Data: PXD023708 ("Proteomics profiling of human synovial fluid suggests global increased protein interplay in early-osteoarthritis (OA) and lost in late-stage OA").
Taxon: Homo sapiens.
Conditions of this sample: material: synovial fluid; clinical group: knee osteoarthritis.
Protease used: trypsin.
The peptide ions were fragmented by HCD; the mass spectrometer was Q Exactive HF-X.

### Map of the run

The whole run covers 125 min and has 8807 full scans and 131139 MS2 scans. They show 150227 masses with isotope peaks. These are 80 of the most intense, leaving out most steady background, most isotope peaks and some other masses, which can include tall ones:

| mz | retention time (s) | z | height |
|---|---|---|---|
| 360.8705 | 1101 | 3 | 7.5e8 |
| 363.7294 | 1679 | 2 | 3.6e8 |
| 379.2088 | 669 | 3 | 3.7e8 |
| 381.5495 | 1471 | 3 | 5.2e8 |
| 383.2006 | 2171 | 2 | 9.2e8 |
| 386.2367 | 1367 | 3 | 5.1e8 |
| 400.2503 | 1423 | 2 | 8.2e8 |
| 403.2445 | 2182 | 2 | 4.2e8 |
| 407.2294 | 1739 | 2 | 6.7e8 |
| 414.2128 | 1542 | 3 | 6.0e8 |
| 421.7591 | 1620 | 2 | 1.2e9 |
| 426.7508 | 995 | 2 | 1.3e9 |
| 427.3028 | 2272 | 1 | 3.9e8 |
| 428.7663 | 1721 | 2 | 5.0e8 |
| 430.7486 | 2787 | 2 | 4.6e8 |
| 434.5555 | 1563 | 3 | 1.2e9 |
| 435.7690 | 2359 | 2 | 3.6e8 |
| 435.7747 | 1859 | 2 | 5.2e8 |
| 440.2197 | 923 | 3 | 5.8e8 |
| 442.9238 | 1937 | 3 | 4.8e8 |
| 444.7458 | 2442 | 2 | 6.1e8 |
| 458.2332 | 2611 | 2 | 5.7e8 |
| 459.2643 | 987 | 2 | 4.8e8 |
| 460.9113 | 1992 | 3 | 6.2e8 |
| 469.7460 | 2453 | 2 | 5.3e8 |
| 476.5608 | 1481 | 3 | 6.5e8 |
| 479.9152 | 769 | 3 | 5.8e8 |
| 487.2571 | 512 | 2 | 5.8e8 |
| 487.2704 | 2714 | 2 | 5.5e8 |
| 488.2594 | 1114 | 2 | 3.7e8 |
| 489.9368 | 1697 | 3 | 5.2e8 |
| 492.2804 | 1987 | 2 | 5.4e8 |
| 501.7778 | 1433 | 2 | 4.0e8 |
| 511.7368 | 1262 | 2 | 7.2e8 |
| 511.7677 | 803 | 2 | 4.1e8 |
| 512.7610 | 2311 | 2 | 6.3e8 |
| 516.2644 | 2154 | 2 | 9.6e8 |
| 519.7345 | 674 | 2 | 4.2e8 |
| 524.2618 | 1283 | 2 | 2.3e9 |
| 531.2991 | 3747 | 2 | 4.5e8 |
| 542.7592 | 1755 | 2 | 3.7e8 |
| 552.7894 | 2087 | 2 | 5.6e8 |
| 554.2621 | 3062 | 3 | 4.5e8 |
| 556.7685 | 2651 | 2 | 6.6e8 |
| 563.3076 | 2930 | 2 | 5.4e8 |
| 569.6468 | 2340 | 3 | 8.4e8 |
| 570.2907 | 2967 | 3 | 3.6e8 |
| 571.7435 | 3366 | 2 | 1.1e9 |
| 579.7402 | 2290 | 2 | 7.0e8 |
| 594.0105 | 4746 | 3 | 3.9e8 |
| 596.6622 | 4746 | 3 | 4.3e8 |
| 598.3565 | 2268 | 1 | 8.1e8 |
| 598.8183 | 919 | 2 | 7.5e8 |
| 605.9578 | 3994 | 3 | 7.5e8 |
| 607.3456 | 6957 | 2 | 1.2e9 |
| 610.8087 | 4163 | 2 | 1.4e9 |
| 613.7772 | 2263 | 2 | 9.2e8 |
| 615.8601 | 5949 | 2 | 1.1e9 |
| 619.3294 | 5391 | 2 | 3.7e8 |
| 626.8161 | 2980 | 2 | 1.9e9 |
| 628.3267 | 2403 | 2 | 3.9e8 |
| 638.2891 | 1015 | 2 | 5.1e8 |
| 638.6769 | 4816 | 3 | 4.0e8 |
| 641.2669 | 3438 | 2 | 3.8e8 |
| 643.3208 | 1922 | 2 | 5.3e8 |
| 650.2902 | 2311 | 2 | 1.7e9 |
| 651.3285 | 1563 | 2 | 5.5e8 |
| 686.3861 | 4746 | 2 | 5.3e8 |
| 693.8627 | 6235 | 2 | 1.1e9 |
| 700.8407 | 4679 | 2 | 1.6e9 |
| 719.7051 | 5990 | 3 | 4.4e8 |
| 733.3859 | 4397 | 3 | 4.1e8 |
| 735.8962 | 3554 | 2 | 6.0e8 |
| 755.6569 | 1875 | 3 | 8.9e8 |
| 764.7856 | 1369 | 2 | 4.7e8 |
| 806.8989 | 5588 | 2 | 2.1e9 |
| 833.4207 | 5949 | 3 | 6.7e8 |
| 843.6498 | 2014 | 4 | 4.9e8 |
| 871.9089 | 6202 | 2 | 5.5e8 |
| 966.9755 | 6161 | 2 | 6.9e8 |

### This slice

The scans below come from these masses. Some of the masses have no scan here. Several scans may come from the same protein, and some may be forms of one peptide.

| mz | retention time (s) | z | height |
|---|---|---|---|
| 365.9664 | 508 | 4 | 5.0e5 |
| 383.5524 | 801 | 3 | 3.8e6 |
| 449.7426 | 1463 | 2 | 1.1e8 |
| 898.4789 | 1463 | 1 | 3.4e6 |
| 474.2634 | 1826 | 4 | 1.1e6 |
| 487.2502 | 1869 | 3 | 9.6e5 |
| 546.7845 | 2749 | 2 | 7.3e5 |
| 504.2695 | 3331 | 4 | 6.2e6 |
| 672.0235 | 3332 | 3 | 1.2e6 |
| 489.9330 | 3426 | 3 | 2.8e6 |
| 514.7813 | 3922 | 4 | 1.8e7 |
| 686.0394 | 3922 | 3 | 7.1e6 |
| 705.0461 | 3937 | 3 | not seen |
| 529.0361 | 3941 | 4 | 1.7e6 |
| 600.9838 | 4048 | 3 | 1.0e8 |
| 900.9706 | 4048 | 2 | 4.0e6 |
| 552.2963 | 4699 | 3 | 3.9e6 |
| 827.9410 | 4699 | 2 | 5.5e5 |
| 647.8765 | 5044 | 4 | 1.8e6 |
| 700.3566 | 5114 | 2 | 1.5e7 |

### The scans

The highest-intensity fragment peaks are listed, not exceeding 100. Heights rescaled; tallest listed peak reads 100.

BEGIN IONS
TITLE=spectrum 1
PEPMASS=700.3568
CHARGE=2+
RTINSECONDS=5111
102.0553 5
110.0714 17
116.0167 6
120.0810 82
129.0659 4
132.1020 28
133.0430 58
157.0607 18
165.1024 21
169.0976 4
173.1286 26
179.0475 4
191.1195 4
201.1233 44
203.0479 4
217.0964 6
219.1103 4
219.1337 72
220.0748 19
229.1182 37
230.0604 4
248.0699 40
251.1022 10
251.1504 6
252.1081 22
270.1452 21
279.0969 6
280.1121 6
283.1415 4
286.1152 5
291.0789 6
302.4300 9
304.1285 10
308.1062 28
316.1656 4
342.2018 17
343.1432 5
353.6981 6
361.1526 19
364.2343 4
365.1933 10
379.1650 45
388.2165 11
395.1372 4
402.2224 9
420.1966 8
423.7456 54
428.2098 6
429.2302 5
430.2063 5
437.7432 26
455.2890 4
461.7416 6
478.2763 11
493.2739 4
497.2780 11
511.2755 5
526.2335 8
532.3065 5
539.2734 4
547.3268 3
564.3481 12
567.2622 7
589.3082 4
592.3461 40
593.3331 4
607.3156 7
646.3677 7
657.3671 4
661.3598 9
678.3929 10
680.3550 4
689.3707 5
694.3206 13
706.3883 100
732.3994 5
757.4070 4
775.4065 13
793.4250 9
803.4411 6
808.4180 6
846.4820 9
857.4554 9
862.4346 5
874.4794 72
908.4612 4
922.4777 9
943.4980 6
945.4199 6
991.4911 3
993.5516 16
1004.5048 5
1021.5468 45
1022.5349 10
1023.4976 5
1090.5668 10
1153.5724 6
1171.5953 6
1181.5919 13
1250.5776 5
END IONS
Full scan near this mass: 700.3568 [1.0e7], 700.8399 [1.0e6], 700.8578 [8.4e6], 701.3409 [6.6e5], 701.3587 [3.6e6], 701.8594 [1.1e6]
Best hit: VELLHNPAFC(+57.02)SL (prob. 99%)
Protein: Complement C3 (C3, P01024)
Fragment assignments:
Imm-E	102.0553
Imm-H	110.0714
Imm-F	120.0810
y1	132.1020
Imm-C(cam)	133.0430
int(PA)	169.0976
a2	201.1233
y2	219.1337
int(C(+57.02)S-CO)	220.0748
b2	229.1182
int(C(+57.02)S-H2O)	230.0604
int(C(+57.02)S)	248.0699
int(LH)	251.1504
int(HN)	252.1081
int(FC(+57.02)-CO)	280.1121
int(NPA)	283.1415
int(FC(+57.02))	308.1062
int(PAF)	316.1656
b3	342.2018
b6^2	353.6981
y3-H2O	361.1526
int(LLH)	364.2343
int(LHN)	365.1933
y3	379.1650
int(FC(+57.02)S)	395.1372
b7^2	402.2224
int(HNPA)	420.1966
b8-NH3^2	429.2302
int(NPAF)	430.2063
b8^2	437.7432
b4	455.2890
int(LLHN)	478.2763
int(ELLH)	493.2739
b9^2	511.2755
y4	526.2335
a5	564.3481
b5	592.3461
a6	678.3929
y6	694.3206
b6	706.3883
b7	803.4411
a8	846.4820
b8-NH3	857.4554
b8	874.4794
y8	945.4199
a9	993.5516
b9	1021.5468
y10-H2O	1153.5724
y10	1171.5953

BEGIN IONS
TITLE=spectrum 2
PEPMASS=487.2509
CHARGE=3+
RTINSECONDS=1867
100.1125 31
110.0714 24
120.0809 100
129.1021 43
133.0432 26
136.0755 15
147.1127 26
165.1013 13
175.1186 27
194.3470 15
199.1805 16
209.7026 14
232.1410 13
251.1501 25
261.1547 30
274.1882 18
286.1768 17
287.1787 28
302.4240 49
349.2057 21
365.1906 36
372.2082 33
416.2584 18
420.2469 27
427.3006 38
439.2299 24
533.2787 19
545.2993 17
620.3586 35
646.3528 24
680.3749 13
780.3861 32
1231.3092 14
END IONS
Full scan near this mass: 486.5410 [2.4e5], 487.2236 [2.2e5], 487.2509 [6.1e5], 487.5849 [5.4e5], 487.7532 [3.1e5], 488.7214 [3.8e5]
Best hit: LHNPAFC(+57.02)SLATTK (prob. 99%)
Protein: Complement C3 (C3, P01024)
Fragment assignments:
Imm-H	110.0714
Imm-F	120.0809
y1-H2O	129.1021
Imm-C(cam)	133.0432
y1	147.1127
b2	251.1501
int(LAT)	286.1768
y3	349.2057
b3	365.1906
y4	420.2469
b5	533.2787
y6	620.3586
y7	780.3861

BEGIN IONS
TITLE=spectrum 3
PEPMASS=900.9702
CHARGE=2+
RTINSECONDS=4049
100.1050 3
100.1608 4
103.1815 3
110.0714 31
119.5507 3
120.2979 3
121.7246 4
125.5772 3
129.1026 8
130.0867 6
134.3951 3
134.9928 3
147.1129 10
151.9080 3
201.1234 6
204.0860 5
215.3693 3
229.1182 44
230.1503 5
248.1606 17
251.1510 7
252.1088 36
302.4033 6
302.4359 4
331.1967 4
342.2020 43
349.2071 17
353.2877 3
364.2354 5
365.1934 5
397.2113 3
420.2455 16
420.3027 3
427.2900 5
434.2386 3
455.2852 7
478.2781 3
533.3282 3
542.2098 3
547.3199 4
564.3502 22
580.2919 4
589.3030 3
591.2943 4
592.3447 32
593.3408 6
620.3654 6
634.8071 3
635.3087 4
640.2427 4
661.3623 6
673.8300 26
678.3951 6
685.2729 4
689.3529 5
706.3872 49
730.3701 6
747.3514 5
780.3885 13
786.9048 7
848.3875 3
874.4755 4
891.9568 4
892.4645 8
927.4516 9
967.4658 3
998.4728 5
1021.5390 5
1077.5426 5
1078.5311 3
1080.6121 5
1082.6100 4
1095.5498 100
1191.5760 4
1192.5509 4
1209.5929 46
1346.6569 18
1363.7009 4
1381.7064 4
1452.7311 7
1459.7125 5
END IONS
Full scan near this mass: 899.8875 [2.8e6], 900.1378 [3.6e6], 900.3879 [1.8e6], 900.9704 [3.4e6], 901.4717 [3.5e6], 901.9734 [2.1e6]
Against scan 2, this peptide measures about 341.19 Da heavier. Shared peaks include that scan's y1, y3, y4, y6 and y7. Shifted by that mass: that scan's b2 to 592.3447 (b5 here), b3 to 706.3872 (b6 here), b5 to 874.4755 (b8 here).
Best hit: VELLHNPAFC(+57.02)SLATTK (prob. 99%)
Protein: Complement C3 (C3, P01024)
Fragment assignments:
Imm-H	110.0714
y1-H2O	129.1026
y1-NH3	130.0867
y1	147.1129
a2	201.1234
b2	229.1182
y2-H2O	230.1503
y2	248.1606
int(LH)	251.1510
int(HN)	252.1088
y3-H2O	331.1967
b3	342.2020
y3	349.2071
int(LLH)	364.2354
int(LHN)	365.1934
y4	420.2455
a4	427.2900
b4	455.2852
int(LLHN)	478.2781
y5	533.3282
a5	564.3502
b10^2	591.2943
b5	592.3447
y6	620.3654
b11^2	634.8071
b11^2+i	635.3087
y12^2	673.8300
a6	678.3951
b6	706.3872
y13^2	730.3701
y7	780.3885
y14^2	786.9048
b8	874.4755
precursor-H2O^2	891.9568
precursor-NH3^2	892.4645
y8	927.4516
b9	1021.5390
y10-H2O	1077.5426
y10-NH3	1078.5311
y10	1095.5498
y11-H2O	1191.5760
y11	1209.5929
y12	1346.6569
b13	1452.7311

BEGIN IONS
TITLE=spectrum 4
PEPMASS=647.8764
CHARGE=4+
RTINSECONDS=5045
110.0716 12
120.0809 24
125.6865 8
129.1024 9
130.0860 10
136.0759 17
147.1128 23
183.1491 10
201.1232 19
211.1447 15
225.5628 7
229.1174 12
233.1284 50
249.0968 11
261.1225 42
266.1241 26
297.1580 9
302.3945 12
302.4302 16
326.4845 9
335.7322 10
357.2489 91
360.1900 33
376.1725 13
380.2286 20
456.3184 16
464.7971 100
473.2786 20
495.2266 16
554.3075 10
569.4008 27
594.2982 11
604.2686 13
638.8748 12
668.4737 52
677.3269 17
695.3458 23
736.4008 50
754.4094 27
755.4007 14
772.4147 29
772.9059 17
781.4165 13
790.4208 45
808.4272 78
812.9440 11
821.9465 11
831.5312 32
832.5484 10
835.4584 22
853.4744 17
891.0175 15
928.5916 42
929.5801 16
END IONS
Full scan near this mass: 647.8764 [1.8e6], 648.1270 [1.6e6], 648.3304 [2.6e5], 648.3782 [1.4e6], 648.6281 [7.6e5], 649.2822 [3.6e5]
Best hit: HQQTVTIPPK(+57.02)SSLSVPYVIVPLK (prob. 65%) / none of these (prob. 35%)
Protein: Complement C3 (C3, P01024), if the peptide is right
Fragment assignments:
Imm-H	110.0716
y1-H2O	129.1024
y1-NH3	130.0860
Imm-Y	136.0759
y1	147.1128
int(IP-CO)	183.1491
int(TV)	201.1232
int(IP)	211.1447
int(PY-CO)	233.1284
b2-NH3	249.0968
int(PY)	261.1225
b2	266.1241
y3	357.2489
int(K(+57.02)SS)	360.1900
b3-H2O	376.1725
int(PPK(+57.02))	380.2286
y4	456.3184
y8^2	464.7971
int(PYVI)	473.2786
b4	495.2266
b15^3	554.3075
y5	569.4008
b5	594.2982
y6	668.4737
b6-H2O	677.3269
b6	695.3458
b14-H2O^2	772.4147
b14-NH3^2	772.9059
b14^2	781.4165
b7-H2O	790.4208
b7	808.4272
b15-H2O^2	821.9465
y7	831.5312
y16^2	891.0175
y8	928.5916

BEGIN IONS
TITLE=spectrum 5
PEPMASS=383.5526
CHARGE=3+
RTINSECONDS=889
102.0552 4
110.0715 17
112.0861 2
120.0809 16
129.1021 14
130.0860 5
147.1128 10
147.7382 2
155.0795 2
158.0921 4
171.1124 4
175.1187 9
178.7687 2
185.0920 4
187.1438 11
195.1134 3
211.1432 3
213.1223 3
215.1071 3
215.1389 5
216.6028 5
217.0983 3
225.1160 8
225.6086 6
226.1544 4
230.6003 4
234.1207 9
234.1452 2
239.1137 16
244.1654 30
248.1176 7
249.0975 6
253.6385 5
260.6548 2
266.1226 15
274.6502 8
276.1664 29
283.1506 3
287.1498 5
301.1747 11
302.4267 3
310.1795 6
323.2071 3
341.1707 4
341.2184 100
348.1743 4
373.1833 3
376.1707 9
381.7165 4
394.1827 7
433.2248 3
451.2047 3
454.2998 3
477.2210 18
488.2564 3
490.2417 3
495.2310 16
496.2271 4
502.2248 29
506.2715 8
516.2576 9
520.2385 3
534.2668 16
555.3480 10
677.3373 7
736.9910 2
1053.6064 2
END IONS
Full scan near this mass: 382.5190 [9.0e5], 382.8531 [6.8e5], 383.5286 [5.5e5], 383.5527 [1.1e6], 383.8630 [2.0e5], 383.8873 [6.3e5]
Best hit: HQQTVTIPPK (prob. 99%)
Protein: Complement C3 (C3, P01024)
Fragment assignments:
Imm-H	110.0715
y1-H2O	129.1021
y1-NH3	130.0860
y1	147.1128
y3^2	171.1124
int(TI-CO)	187.1438
int(PP)	195.1134
int(IP)	211.1432
int(TI)	215.1389
y2-H2O	226.1544
b4-H2O^2	239.1137
y2	244.1654
b4^2	248.1176
b2-NH3	249.0975
b2	266.1226
y3-H2O	323.2071
y3	341.2184
b6^2	348.1743
b3-H2O	376.1707
b3	394.1827
y4	454.2998
b4-H2O	477.2210
b4	495.2310
y5	555.3480
b6-H2O	677.3373

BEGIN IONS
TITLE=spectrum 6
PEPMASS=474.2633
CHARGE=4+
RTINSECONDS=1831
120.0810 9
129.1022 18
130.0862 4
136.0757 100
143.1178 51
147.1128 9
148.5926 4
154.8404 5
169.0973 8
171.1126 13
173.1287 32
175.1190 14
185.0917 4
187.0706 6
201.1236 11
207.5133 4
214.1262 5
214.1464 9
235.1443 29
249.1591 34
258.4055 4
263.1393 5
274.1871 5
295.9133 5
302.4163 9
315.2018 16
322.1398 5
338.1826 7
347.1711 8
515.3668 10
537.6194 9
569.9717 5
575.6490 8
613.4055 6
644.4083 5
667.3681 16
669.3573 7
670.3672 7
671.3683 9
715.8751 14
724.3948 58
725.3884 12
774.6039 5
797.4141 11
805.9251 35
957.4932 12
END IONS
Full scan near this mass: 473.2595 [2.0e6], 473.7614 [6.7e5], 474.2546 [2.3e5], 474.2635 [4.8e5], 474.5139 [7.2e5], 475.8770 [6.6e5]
Best hit: AVLYNYRQNQELKVR (prob. 99%)
Protein: Complement C3 (C3, P01024)
Fragment assignments:
Imm-Y	136.0757
a2	143.1178
b2	171.1126
y1	175.1190
y2	274.1871
y4	515.3668
y12^3	537.6194
y5	644.4083
y10^2	667.3681
y11-NH3^2	715.8751
y11^2	724.3948
y12-NH3^2	797.4141
y12^2	805.9251

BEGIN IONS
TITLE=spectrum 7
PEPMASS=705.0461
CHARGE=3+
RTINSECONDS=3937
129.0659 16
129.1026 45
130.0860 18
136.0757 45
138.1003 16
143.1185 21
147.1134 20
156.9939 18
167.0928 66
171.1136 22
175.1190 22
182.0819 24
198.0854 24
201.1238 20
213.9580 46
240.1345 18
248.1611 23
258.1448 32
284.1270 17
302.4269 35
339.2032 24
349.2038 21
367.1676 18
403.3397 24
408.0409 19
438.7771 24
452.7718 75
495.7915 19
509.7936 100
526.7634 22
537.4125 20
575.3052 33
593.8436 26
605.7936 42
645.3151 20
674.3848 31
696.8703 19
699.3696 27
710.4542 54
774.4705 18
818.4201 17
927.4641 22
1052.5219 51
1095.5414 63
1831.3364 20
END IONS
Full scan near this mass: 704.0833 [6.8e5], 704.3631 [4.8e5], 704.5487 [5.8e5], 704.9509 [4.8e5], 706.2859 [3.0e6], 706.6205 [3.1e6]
Best hit: VRVELLH(+57.02)NPAFC(+57.02)SLATTK (prob. 40%) / none of these (prob. 60%)
Protein: Complement C3 (C3, P01024), if the peptide is right
Fragment assignments:
y1-H2O	129.1026
y1-NH3	130.0860
y1	147.1134
y2	248.1611
y3	349.2038
b7^2	452.7718
b8^2	509.7936
b10^2	593.8436
precursor-NH3^3	699.3696
b6	710.4542
y8	927.4641
y10	1095.5414

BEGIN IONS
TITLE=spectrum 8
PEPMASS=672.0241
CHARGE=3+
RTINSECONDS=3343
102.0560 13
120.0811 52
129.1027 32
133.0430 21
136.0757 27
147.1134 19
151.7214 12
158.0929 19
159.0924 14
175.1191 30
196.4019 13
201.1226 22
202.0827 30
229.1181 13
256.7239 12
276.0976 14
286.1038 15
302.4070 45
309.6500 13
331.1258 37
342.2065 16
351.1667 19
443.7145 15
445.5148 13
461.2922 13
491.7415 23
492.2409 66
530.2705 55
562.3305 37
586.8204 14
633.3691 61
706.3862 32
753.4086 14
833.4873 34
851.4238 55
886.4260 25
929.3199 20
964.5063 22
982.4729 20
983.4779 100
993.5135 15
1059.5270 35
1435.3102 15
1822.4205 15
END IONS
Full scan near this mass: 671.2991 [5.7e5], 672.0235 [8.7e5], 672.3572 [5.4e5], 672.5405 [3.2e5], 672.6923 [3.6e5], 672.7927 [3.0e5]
Compared with scan 3, this peptide measures about 213.12 Da heavier. Recurring here: that scan's b2, b3 and b6. Shifted by that mass: that scan's y3 to 562.3305 (y4 here), y4 to 633.3691 (y5 here), y6 to 833.4873 (y7 here), y7 to 993.5135 (y8 here).
Best hit: VELLHNPAFC(+57.02)SLATTK(+57.02)R (prob. 70%) / none of these (prob. 30%)
Protein: Complement C3 (C3, P01024), if the peptide is right
Fragment assignments:
Imm-E	102.0560
Imm-F	120.0811
Imm-C(cam)	133.0430
y1-NH3	158.0929
y1	175.1191
a2	201.1226
b2	229.1181
b3	342.2065
y4	562.3305
y5	633.3691
b6	706.3862
y7	833.4873
y8	993.5135

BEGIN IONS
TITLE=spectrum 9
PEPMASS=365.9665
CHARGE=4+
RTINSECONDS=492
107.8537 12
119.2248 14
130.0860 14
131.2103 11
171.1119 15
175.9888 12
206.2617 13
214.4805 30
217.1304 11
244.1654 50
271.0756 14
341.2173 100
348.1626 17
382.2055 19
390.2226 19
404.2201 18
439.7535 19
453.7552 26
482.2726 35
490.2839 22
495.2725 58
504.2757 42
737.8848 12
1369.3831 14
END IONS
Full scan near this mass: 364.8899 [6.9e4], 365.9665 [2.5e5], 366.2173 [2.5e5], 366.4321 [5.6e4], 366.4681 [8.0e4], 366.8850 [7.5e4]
Against scan 5, the neutral mass is about 312.20 Da heavier. The peaks in common include that scan's y2, y3 and y3^2. Shifted by that mass, divided by the ion's charge: that scan's b4^2 to 404.2201 (b6^2 here), b6^2 to 504.2757 (b8^2 here).
Best hit: RRHQQTVTIPPK (prob. 90%)
Protein: Complement C3 (C3, P01024)
Fragment assignments:
y1-NH3	130.0860
y3^2	171.1119
y2	244.1654
y3	341.2173
b6^2	404.2201
b7^2	453.7552
b8-H2O^2	495.2725
b8^2	504.2757

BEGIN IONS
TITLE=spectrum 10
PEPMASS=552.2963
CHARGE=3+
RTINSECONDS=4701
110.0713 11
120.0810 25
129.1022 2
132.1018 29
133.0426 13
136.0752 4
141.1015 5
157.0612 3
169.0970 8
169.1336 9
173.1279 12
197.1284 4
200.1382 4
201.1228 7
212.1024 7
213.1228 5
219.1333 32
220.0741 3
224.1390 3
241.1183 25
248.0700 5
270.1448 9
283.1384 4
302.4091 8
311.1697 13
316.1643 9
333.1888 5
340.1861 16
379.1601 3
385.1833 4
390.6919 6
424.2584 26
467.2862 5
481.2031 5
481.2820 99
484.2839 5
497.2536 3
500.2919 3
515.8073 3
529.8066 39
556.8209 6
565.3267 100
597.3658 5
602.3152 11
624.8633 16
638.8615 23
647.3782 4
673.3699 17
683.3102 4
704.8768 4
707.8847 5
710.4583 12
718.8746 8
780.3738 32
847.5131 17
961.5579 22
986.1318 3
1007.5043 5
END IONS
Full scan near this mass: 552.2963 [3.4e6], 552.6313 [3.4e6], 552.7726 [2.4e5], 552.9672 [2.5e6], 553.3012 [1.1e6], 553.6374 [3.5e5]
Compared with scan 1, this peptide measures about 255.17 Da heavier. Shared peaks include scan 1's y1, y2 and y3. Moved by the same mass: scan 1's b2 to 484.2839 (b4 here), b3 to 597.3658 (b5 here), b4 to 710.4583 (b6 here), b5 to 847.5131 (b7 here), b6 to 961.5579 (b8 here).
Best hit: VRVELLHNPAFC(+57.02)SL (prob. 99%)
Protein: Complement C3 (C3, P01024)
Fragment assignments:
Imm-H	110.0713
b2-NH3^2	120.0810
y1	132.1018
Imm-C(cam)	133.0426
int(PA-CO)	141.1015
int(PA)	169.0970
y2-H2O	201.1228
int(NP)	212.1024
y2	219.1333
int(C(+57.02)S-CO)	220.0741
int(C(+57.02)S)	248.0700
int(NPA)	283.1384
int(PAF)	316.1643
y3	379.1601
b7^2	424.2584
b8^2	481.2820
b4	484.2839
b9^2	529.8066
b10-NH3^2	556.8209
b10^2	565.3267
b5	597.3658
b11^2	638.8615
b6	710.4583
b12^2	718.8746
b7	847.5131
b8	961.5579

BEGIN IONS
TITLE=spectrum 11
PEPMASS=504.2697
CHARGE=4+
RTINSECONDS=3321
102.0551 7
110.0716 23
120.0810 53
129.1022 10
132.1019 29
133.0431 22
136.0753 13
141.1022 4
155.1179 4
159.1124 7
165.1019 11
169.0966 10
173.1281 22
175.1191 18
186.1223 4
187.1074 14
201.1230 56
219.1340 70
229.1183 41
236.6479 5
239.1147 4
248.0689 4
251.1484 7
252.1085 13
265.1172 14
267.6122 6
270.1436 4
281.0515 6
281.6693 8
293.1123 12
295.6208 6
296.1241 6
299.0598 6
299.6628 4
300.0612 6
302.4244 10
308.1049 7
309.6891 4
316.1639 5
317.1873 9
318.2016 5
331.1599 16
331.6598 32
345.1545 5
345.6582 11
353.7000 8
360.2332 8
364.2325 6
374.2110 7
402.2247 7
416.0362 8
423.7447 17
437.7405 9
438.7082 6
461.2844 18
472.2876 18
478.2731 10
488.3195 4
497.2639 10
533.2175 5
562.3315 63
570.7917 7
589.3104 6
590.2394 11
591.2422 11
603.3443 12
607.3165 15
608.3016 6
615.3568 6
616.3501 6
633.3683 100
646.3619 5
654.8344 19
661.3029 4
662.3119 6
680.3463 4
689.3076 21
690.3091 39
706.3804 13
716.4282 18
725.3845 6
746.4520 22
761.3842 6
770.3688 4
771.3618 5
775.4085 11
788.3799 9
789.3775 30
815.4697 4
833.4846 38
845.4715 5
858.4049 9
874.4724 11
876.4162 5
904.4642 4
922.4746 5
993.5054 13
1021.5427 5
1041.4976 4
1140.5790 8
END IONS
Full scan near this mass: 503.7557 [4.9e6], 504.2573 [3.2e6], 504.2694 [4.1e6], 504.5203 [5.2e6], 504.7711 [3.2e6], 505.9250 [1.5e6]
Relative to scan 3, this peptide measures about 213.12 Da heavier. The peaks in common include that scan's b2, b6, b8 and b9. Shifted by that mass: that scan's y1 to 360.2332 (y2 here), y2 to 461.2844 (y3 here), y3 to 562.3315 (y4 here), y4 to 633.3683 (y5 here), y5 to 746.4520 (y6 here).
Best hit: VELLHNPAFC(+57.02)SLATTK(+57.02)R (prob. 90%)
Protein: Complement C3 (C3, P01024)
Fragment assignments:
Imm-E	102.0551
Imm-H	110.0716
Imm-F	120.0810
Imm-C(cam)	133.0431
int(PA-CO)	141.1022
int(PA)	169.0966
y1	175.1191
a2	201.1230
b2	229.1183
int(C(+57.02)S)	248.0689
int(LH)	251.1484
int(HN)	252.1085
y4^2	281.6693
int(FC(+57.02))	308.1049
int(PAF)	316.1639
y5^2	317.1873
b6^2	353.7000
y2	360.2332
int(LLH)	364.2325
b7^2	402.2247
b8^2	437.7405
y3	461.2844
y8^2	497.2639
y4	562.3315
y9^2	570.7917
y5-H2O	615.3568
y5-NH3	616.3501
y5	633.3683
y11^2	654.8344
b6	706.3804
y6	746.4520
y7-H2O	815.4697
y7	833.4846
b8	874.4724
y8	993.5054
b9	1021.5427
y9	1140.5790

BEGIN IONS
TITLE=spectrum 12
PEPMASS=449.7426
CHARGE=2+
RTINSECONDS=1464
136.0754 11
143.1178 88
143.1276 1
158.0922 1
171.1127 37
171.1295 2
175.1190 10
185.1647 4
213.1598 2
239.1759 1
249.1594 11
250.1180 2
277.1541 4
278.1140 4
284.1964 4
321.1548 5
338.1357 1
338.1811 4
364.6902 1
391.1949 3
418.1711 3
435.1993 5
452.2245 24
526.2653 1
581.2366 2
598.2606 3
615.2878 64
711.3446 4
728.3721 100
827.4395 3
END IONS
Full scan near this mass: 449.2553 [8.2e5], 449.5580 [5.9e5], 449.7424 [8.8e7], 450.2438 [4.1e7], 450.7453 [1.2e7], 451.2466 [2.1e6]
Best hit: AVLYNYR (prob. 99%)
Protein: Complement C3 (C3, P01024)
Fragment assignments:
Imm-Y	136.0754
a2	143.1178
y1-NH3	158.0922
b2	171.1127
y1	175.1190
int(VL-CO)	185.1647
int(VL)	213.1598
int(LY-CO)	249.1594
int(YN-CO)	250.1180
int(LY)	277.1541
int(YN)	278.1140
b3	284.1964
y2-NH3	321.1548
y2	338.1811
y5^2	364.6902
int(LYN)	391.1949
y3-NH3	435.1993
y3	452.2245
y4-NH3	598.2606
y4	615.2878
y5-NH3	711.3446
y5	728.3721
y6	827.4395

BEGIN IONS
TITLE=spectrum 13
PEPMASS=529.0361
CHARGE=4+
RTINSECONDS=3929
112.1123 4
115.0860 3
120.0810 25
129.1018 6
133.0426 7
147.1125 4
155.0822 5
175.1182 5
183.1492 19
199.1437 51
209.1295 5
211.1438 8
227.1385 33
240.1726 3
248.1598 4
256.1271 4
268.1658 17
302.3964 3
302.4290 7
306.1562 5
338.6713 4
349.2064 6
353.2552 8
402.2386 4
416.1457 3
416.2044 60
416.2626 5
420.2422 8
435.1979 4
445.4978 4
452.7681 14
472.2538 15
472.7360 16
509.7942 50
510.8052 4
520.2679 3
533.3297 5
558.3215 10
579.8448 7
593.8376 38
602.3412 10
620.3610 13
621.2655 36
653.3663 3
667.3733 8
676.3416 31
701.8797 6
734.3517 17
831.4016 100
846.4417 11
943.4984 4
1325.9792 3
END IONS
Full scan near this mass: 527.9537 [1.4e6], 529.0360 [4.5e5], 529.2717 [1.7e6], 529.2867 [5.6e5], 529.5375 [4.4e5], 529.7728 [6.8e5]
Relative to scan 3, the neutral mass is about 312.19 Da heavier. The peaks in common include that scan's y1, y2, y3, y4, y5 and y6.
Best hit: VRVELLH(+57.02)NPAFC(+57.02)SLATTK (prob. 60%) / VRVE(+57.02)LLHNPAFC(+57.02)SLATTK (prob. 10%) / none of these (prob. 30%)
Positional isomers that this scan does not fully resolve.
Protein: Complement C3 (C3, P01024), if the peptide is right
Fragment assignments, taking the likeliest candidate:
b2-NH3^2	120.0810
y1-H2O	129.1018
Imm-C(cam)	133.0426
y1	147.1125
y2	248.1598
y3	349.2064
y4-H2O	402.2386
y4	420.2422
b7^2	452.7681
b8^2	509.7942
y5	533.3297
b9^2	558.3215
b10^2	593.8376
y6-H2O	602.3412
y6	620.3610
b11^2	667.3733

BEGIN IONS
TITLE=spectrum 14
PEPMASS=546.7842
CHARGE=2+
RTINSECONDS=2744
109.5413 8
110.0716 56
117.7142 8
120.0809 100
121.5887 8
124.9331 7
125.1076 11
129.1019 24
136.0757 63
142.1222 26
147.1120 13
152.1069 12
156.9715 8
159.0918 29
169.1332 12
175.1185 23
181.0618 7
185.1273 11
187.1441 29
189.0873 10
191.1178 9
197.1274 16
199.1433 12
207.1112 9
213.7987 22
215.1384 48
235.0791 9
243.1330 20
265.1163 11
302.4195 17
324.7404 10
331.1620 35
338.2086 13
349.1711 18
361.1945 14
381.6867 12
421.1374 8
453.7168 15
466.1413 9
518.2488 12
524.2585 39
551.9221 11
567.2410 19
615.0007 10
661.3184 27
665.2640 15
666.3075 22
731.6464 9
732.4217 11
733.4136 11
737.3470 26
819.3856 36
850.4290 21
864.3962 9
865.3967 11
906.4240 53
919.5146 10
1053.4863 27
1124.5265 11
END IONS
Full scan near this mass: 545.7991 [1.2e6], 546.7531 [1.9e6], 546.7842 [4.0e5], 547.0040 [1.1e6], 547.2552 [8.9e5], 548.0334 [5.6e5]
Best hit: EILAVSMSDK (prob. 99%)
Protein: Complement C3 (C3, P01024)
Fragment assignments:
y1-H2O	129.1019
y1	147.1120
a2	215.1384
b2	243.1330
y3-H2O	331.1620
b3-H2O	338.2086
y3	349.1711
int(SMSD)	421.1374
y5	567.2410
y6	666.3075
y7	737.3470
y8	850.4290

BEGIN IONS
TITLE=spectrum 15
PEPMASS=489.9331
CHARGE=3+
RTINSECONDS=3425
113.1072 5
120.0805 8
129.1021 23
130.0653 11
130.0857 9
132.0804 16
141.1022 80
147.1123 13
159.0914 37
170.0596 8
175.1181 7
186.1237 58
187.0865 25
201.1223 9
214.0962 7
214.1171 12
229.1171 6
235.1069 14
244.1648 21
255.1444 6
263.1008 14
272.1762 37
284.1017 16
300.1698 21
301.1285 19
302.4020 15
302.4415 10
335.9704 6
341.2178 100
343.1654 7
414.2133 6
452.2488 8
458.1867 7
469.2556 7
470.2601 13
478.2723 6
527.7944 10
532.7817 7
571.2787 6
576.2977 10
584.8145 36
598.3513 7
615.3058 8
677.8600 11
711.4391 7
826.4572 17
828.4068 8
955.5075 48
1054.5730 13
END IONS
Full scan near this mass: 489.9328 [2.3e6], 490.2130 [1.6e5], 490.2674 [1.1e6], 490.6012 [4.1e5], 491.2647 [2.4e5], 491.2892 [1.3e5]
Best hit: LWNVEDLKEPPK (prob. 99%)
Protein: Complement C3 (C3, P01024)
Fragment assignments:
y1-H2O	129.1021
y1-NH3	130.0857
y1	147.1123
Imm-W	159.0914
int(NV-CO)	186.1237
int(VE-CO)	201.1223
int(NV)	214.1171
int(VE)	229.1171
y2	244.1648
a2	272.1762
b2	300.1698
int(WN)	301.1285
y3	341.2178
b3	414.2133
y4-H2O	452.2488
int(NVED)	458.1867
y8-H2O^2	469.2556
y4	470.2601
y9^2	527.7944
y10-NH3^2	576.2977
y10^2	584.8145
y5	598.3513
y6	711.4391
y7	826.4572
y8	955.5075
y9	1054.5730

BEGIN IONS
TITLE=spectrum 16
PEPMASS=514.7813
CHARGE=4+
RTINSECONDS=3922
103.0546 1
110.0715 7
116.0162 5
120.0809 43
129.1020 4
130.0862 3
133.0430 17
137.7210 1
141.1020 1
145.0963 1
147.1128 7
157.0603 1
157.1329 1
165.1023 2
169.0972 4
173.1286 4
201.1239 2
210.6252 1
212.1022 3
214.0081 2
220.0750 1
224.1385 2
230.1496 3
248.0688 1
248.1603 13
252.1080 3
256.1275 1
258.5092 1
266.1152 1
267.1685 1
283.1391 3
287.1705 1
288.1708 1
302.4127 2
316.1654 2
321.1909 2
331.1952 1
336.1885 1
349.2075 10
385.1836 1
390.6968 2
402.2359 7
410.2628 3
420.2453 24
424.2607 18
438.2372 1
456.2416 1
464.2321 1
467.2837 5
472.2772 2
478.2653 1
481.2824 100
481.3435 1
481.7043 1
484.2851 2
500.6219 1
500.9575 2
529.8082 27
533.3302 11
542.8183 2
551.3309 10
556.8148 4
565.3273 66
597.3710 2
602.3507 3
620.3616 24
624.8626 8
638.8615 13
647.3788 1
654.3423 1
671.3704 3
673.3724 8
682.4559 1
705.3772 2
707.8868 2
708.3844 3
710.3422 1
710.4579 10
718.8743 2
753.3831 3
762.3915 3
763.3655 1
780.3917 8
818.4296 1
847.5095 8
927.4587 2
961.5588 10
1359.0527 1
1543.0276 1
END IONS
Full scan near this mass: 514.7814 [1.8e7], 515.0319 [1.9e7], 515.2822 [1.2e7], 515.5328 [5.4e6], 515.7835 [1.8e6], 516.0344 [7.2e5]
Against scan 3, this peptide measures about 255.17 Da heavier. Shared peaks include that scan's y1, y2, y3, y4, y5, y6, y7 and y8. Shifted by that mass: that scan's b2 to 484.2851 (b4 here), b3 to 597.3710 (b5 here), b4 to 710.4579 (b6 here), b5 to 847.5095 (b7 here), b6 to 961.5588 (b8 here).
Best hit: VRVELLHNPAFC(+57.02)SLATTK (prob. 99%)
Protein: Complement C3 (C3, P01024)
Fragment assignments:
Imm-H	110.0715
b2-NH3^2	120.0809
y1-H2O	129.1020
y1-NH3	130.0862
Imm-C(cam)	133.0430
int(PA-CO)	141.1020
y1	147.1128
int(PA)	169.0972
int(SL-CO)	173.1286
int(SL)	201.1239
y4^2	210.6252
int(NP)	212.1022
int(C(+57.02)S-CO)	220.0750
y2-H2O	230.1496
int(C(+57.02)S)	248.0688
y2	248.1603
int(HN)	252.1080
y5^2	267.1685
int(NPA)	283.1391
int(PAF)	316.1654
b8^3	321.1909
y3-H2O	331.1952
y3	349.2075
y7^2	390.6968
y4-H2O	402.2359
y4	420.2453
b7^2	424.2607
y8^2	464.2321
b8-H2O^2	472.2772
b8^2	481.2824
b4	484.2851
b9^2	529.8082
y5	533.3302
b10-NH3^2	556.8148
b10^2	565.3273
b5	597.3710
y6-H2O	602.3507
y6	620.3616
b11^2	638.8615
a6	682.4559
b6	710.4579
b12^2	718.8743
b13-H2O^2	753.3831
b13^2	762.3915
y7-NH3	763.3655
y7	780.3917
b7	847.5095
y8	927.4587
b8	961.5588

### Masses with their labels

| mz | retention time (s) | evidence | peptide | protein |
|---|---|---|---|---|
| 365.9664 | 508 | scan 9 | RRHQQTVTIPPK | C3 |
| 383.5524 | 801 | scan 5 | HQQTVTIPPK | C3 |
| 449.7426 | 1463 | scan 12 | AVLYNYR | C3 |
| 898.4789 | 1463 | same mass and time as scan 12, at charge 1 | AVLYNYR | C3 |
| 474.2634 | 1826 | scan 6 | AVLYNYRQNQELKVR | C3 |
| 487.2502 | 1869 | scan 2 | LHNPAFC(+57.02)SLATTK | C3 |
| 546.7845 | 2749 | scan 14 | EILAVSMSDK | C3 |
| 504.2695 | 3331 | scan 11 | VELLHNPAFC(+57.02)SLATTK(+57.02)R | C3 |
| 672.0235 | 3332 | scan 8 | VELLHNPAFC(+57.02)SLATTK(+57.02)R (uncertain) | C3, if the peptide is right |
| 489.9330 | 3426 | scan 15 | LWNVEDLKEPPK | C3 |
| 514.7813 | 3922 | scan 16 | VRVELLHNPAFC(+57.02)SLATTK | C3 |
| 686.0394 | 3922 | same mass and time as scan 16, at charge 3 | VRVELLHNPAFC(+57.02)SLATTK | C3 |
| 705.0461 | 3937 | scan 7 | VRVELLH(+57.02)NPAFC(+57.02)SLATTK (only a guess) | C3, if the peptide is right |
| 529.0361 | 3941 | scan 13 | VRVELLH(+57.02)NPAFC(+57.02)SLATTK (uncertain) | C3, if the peptide is right |
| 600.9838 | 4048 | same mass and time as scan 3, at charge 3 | VELLHNPAFC(+57.02)SLATTK | C3 |
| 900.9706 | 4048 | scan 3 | VELLHNPAFC(+57.02)SLATTK | C3 |
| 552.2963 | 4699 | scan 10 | VRVELLHNPAFC(+57.02)SL | C3 |
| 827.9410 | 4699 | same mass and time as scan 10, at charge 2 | VRVELLHNPAFC(+57.02)SL | C3 |
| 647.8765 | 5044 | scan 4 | HQQTVTIPPK(+57.02)SSLSVPYVIVPLK (uncertain) | C3, if the peptide is right |
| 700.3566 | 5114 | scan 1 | VELLHNPAFC(+57.02)SL | C3 |

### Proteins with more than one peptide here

- Scans 1, 2, 3, 5, 6, 9, 10, 11, 12, 14, 15 and 16: 12 peptides of Complement C3 (C3, P01024). These scans cover residues 772-783, 803-812 and 849-891 of its 1663 residues. Scans 4, 7, 8 and 13 may belong here too.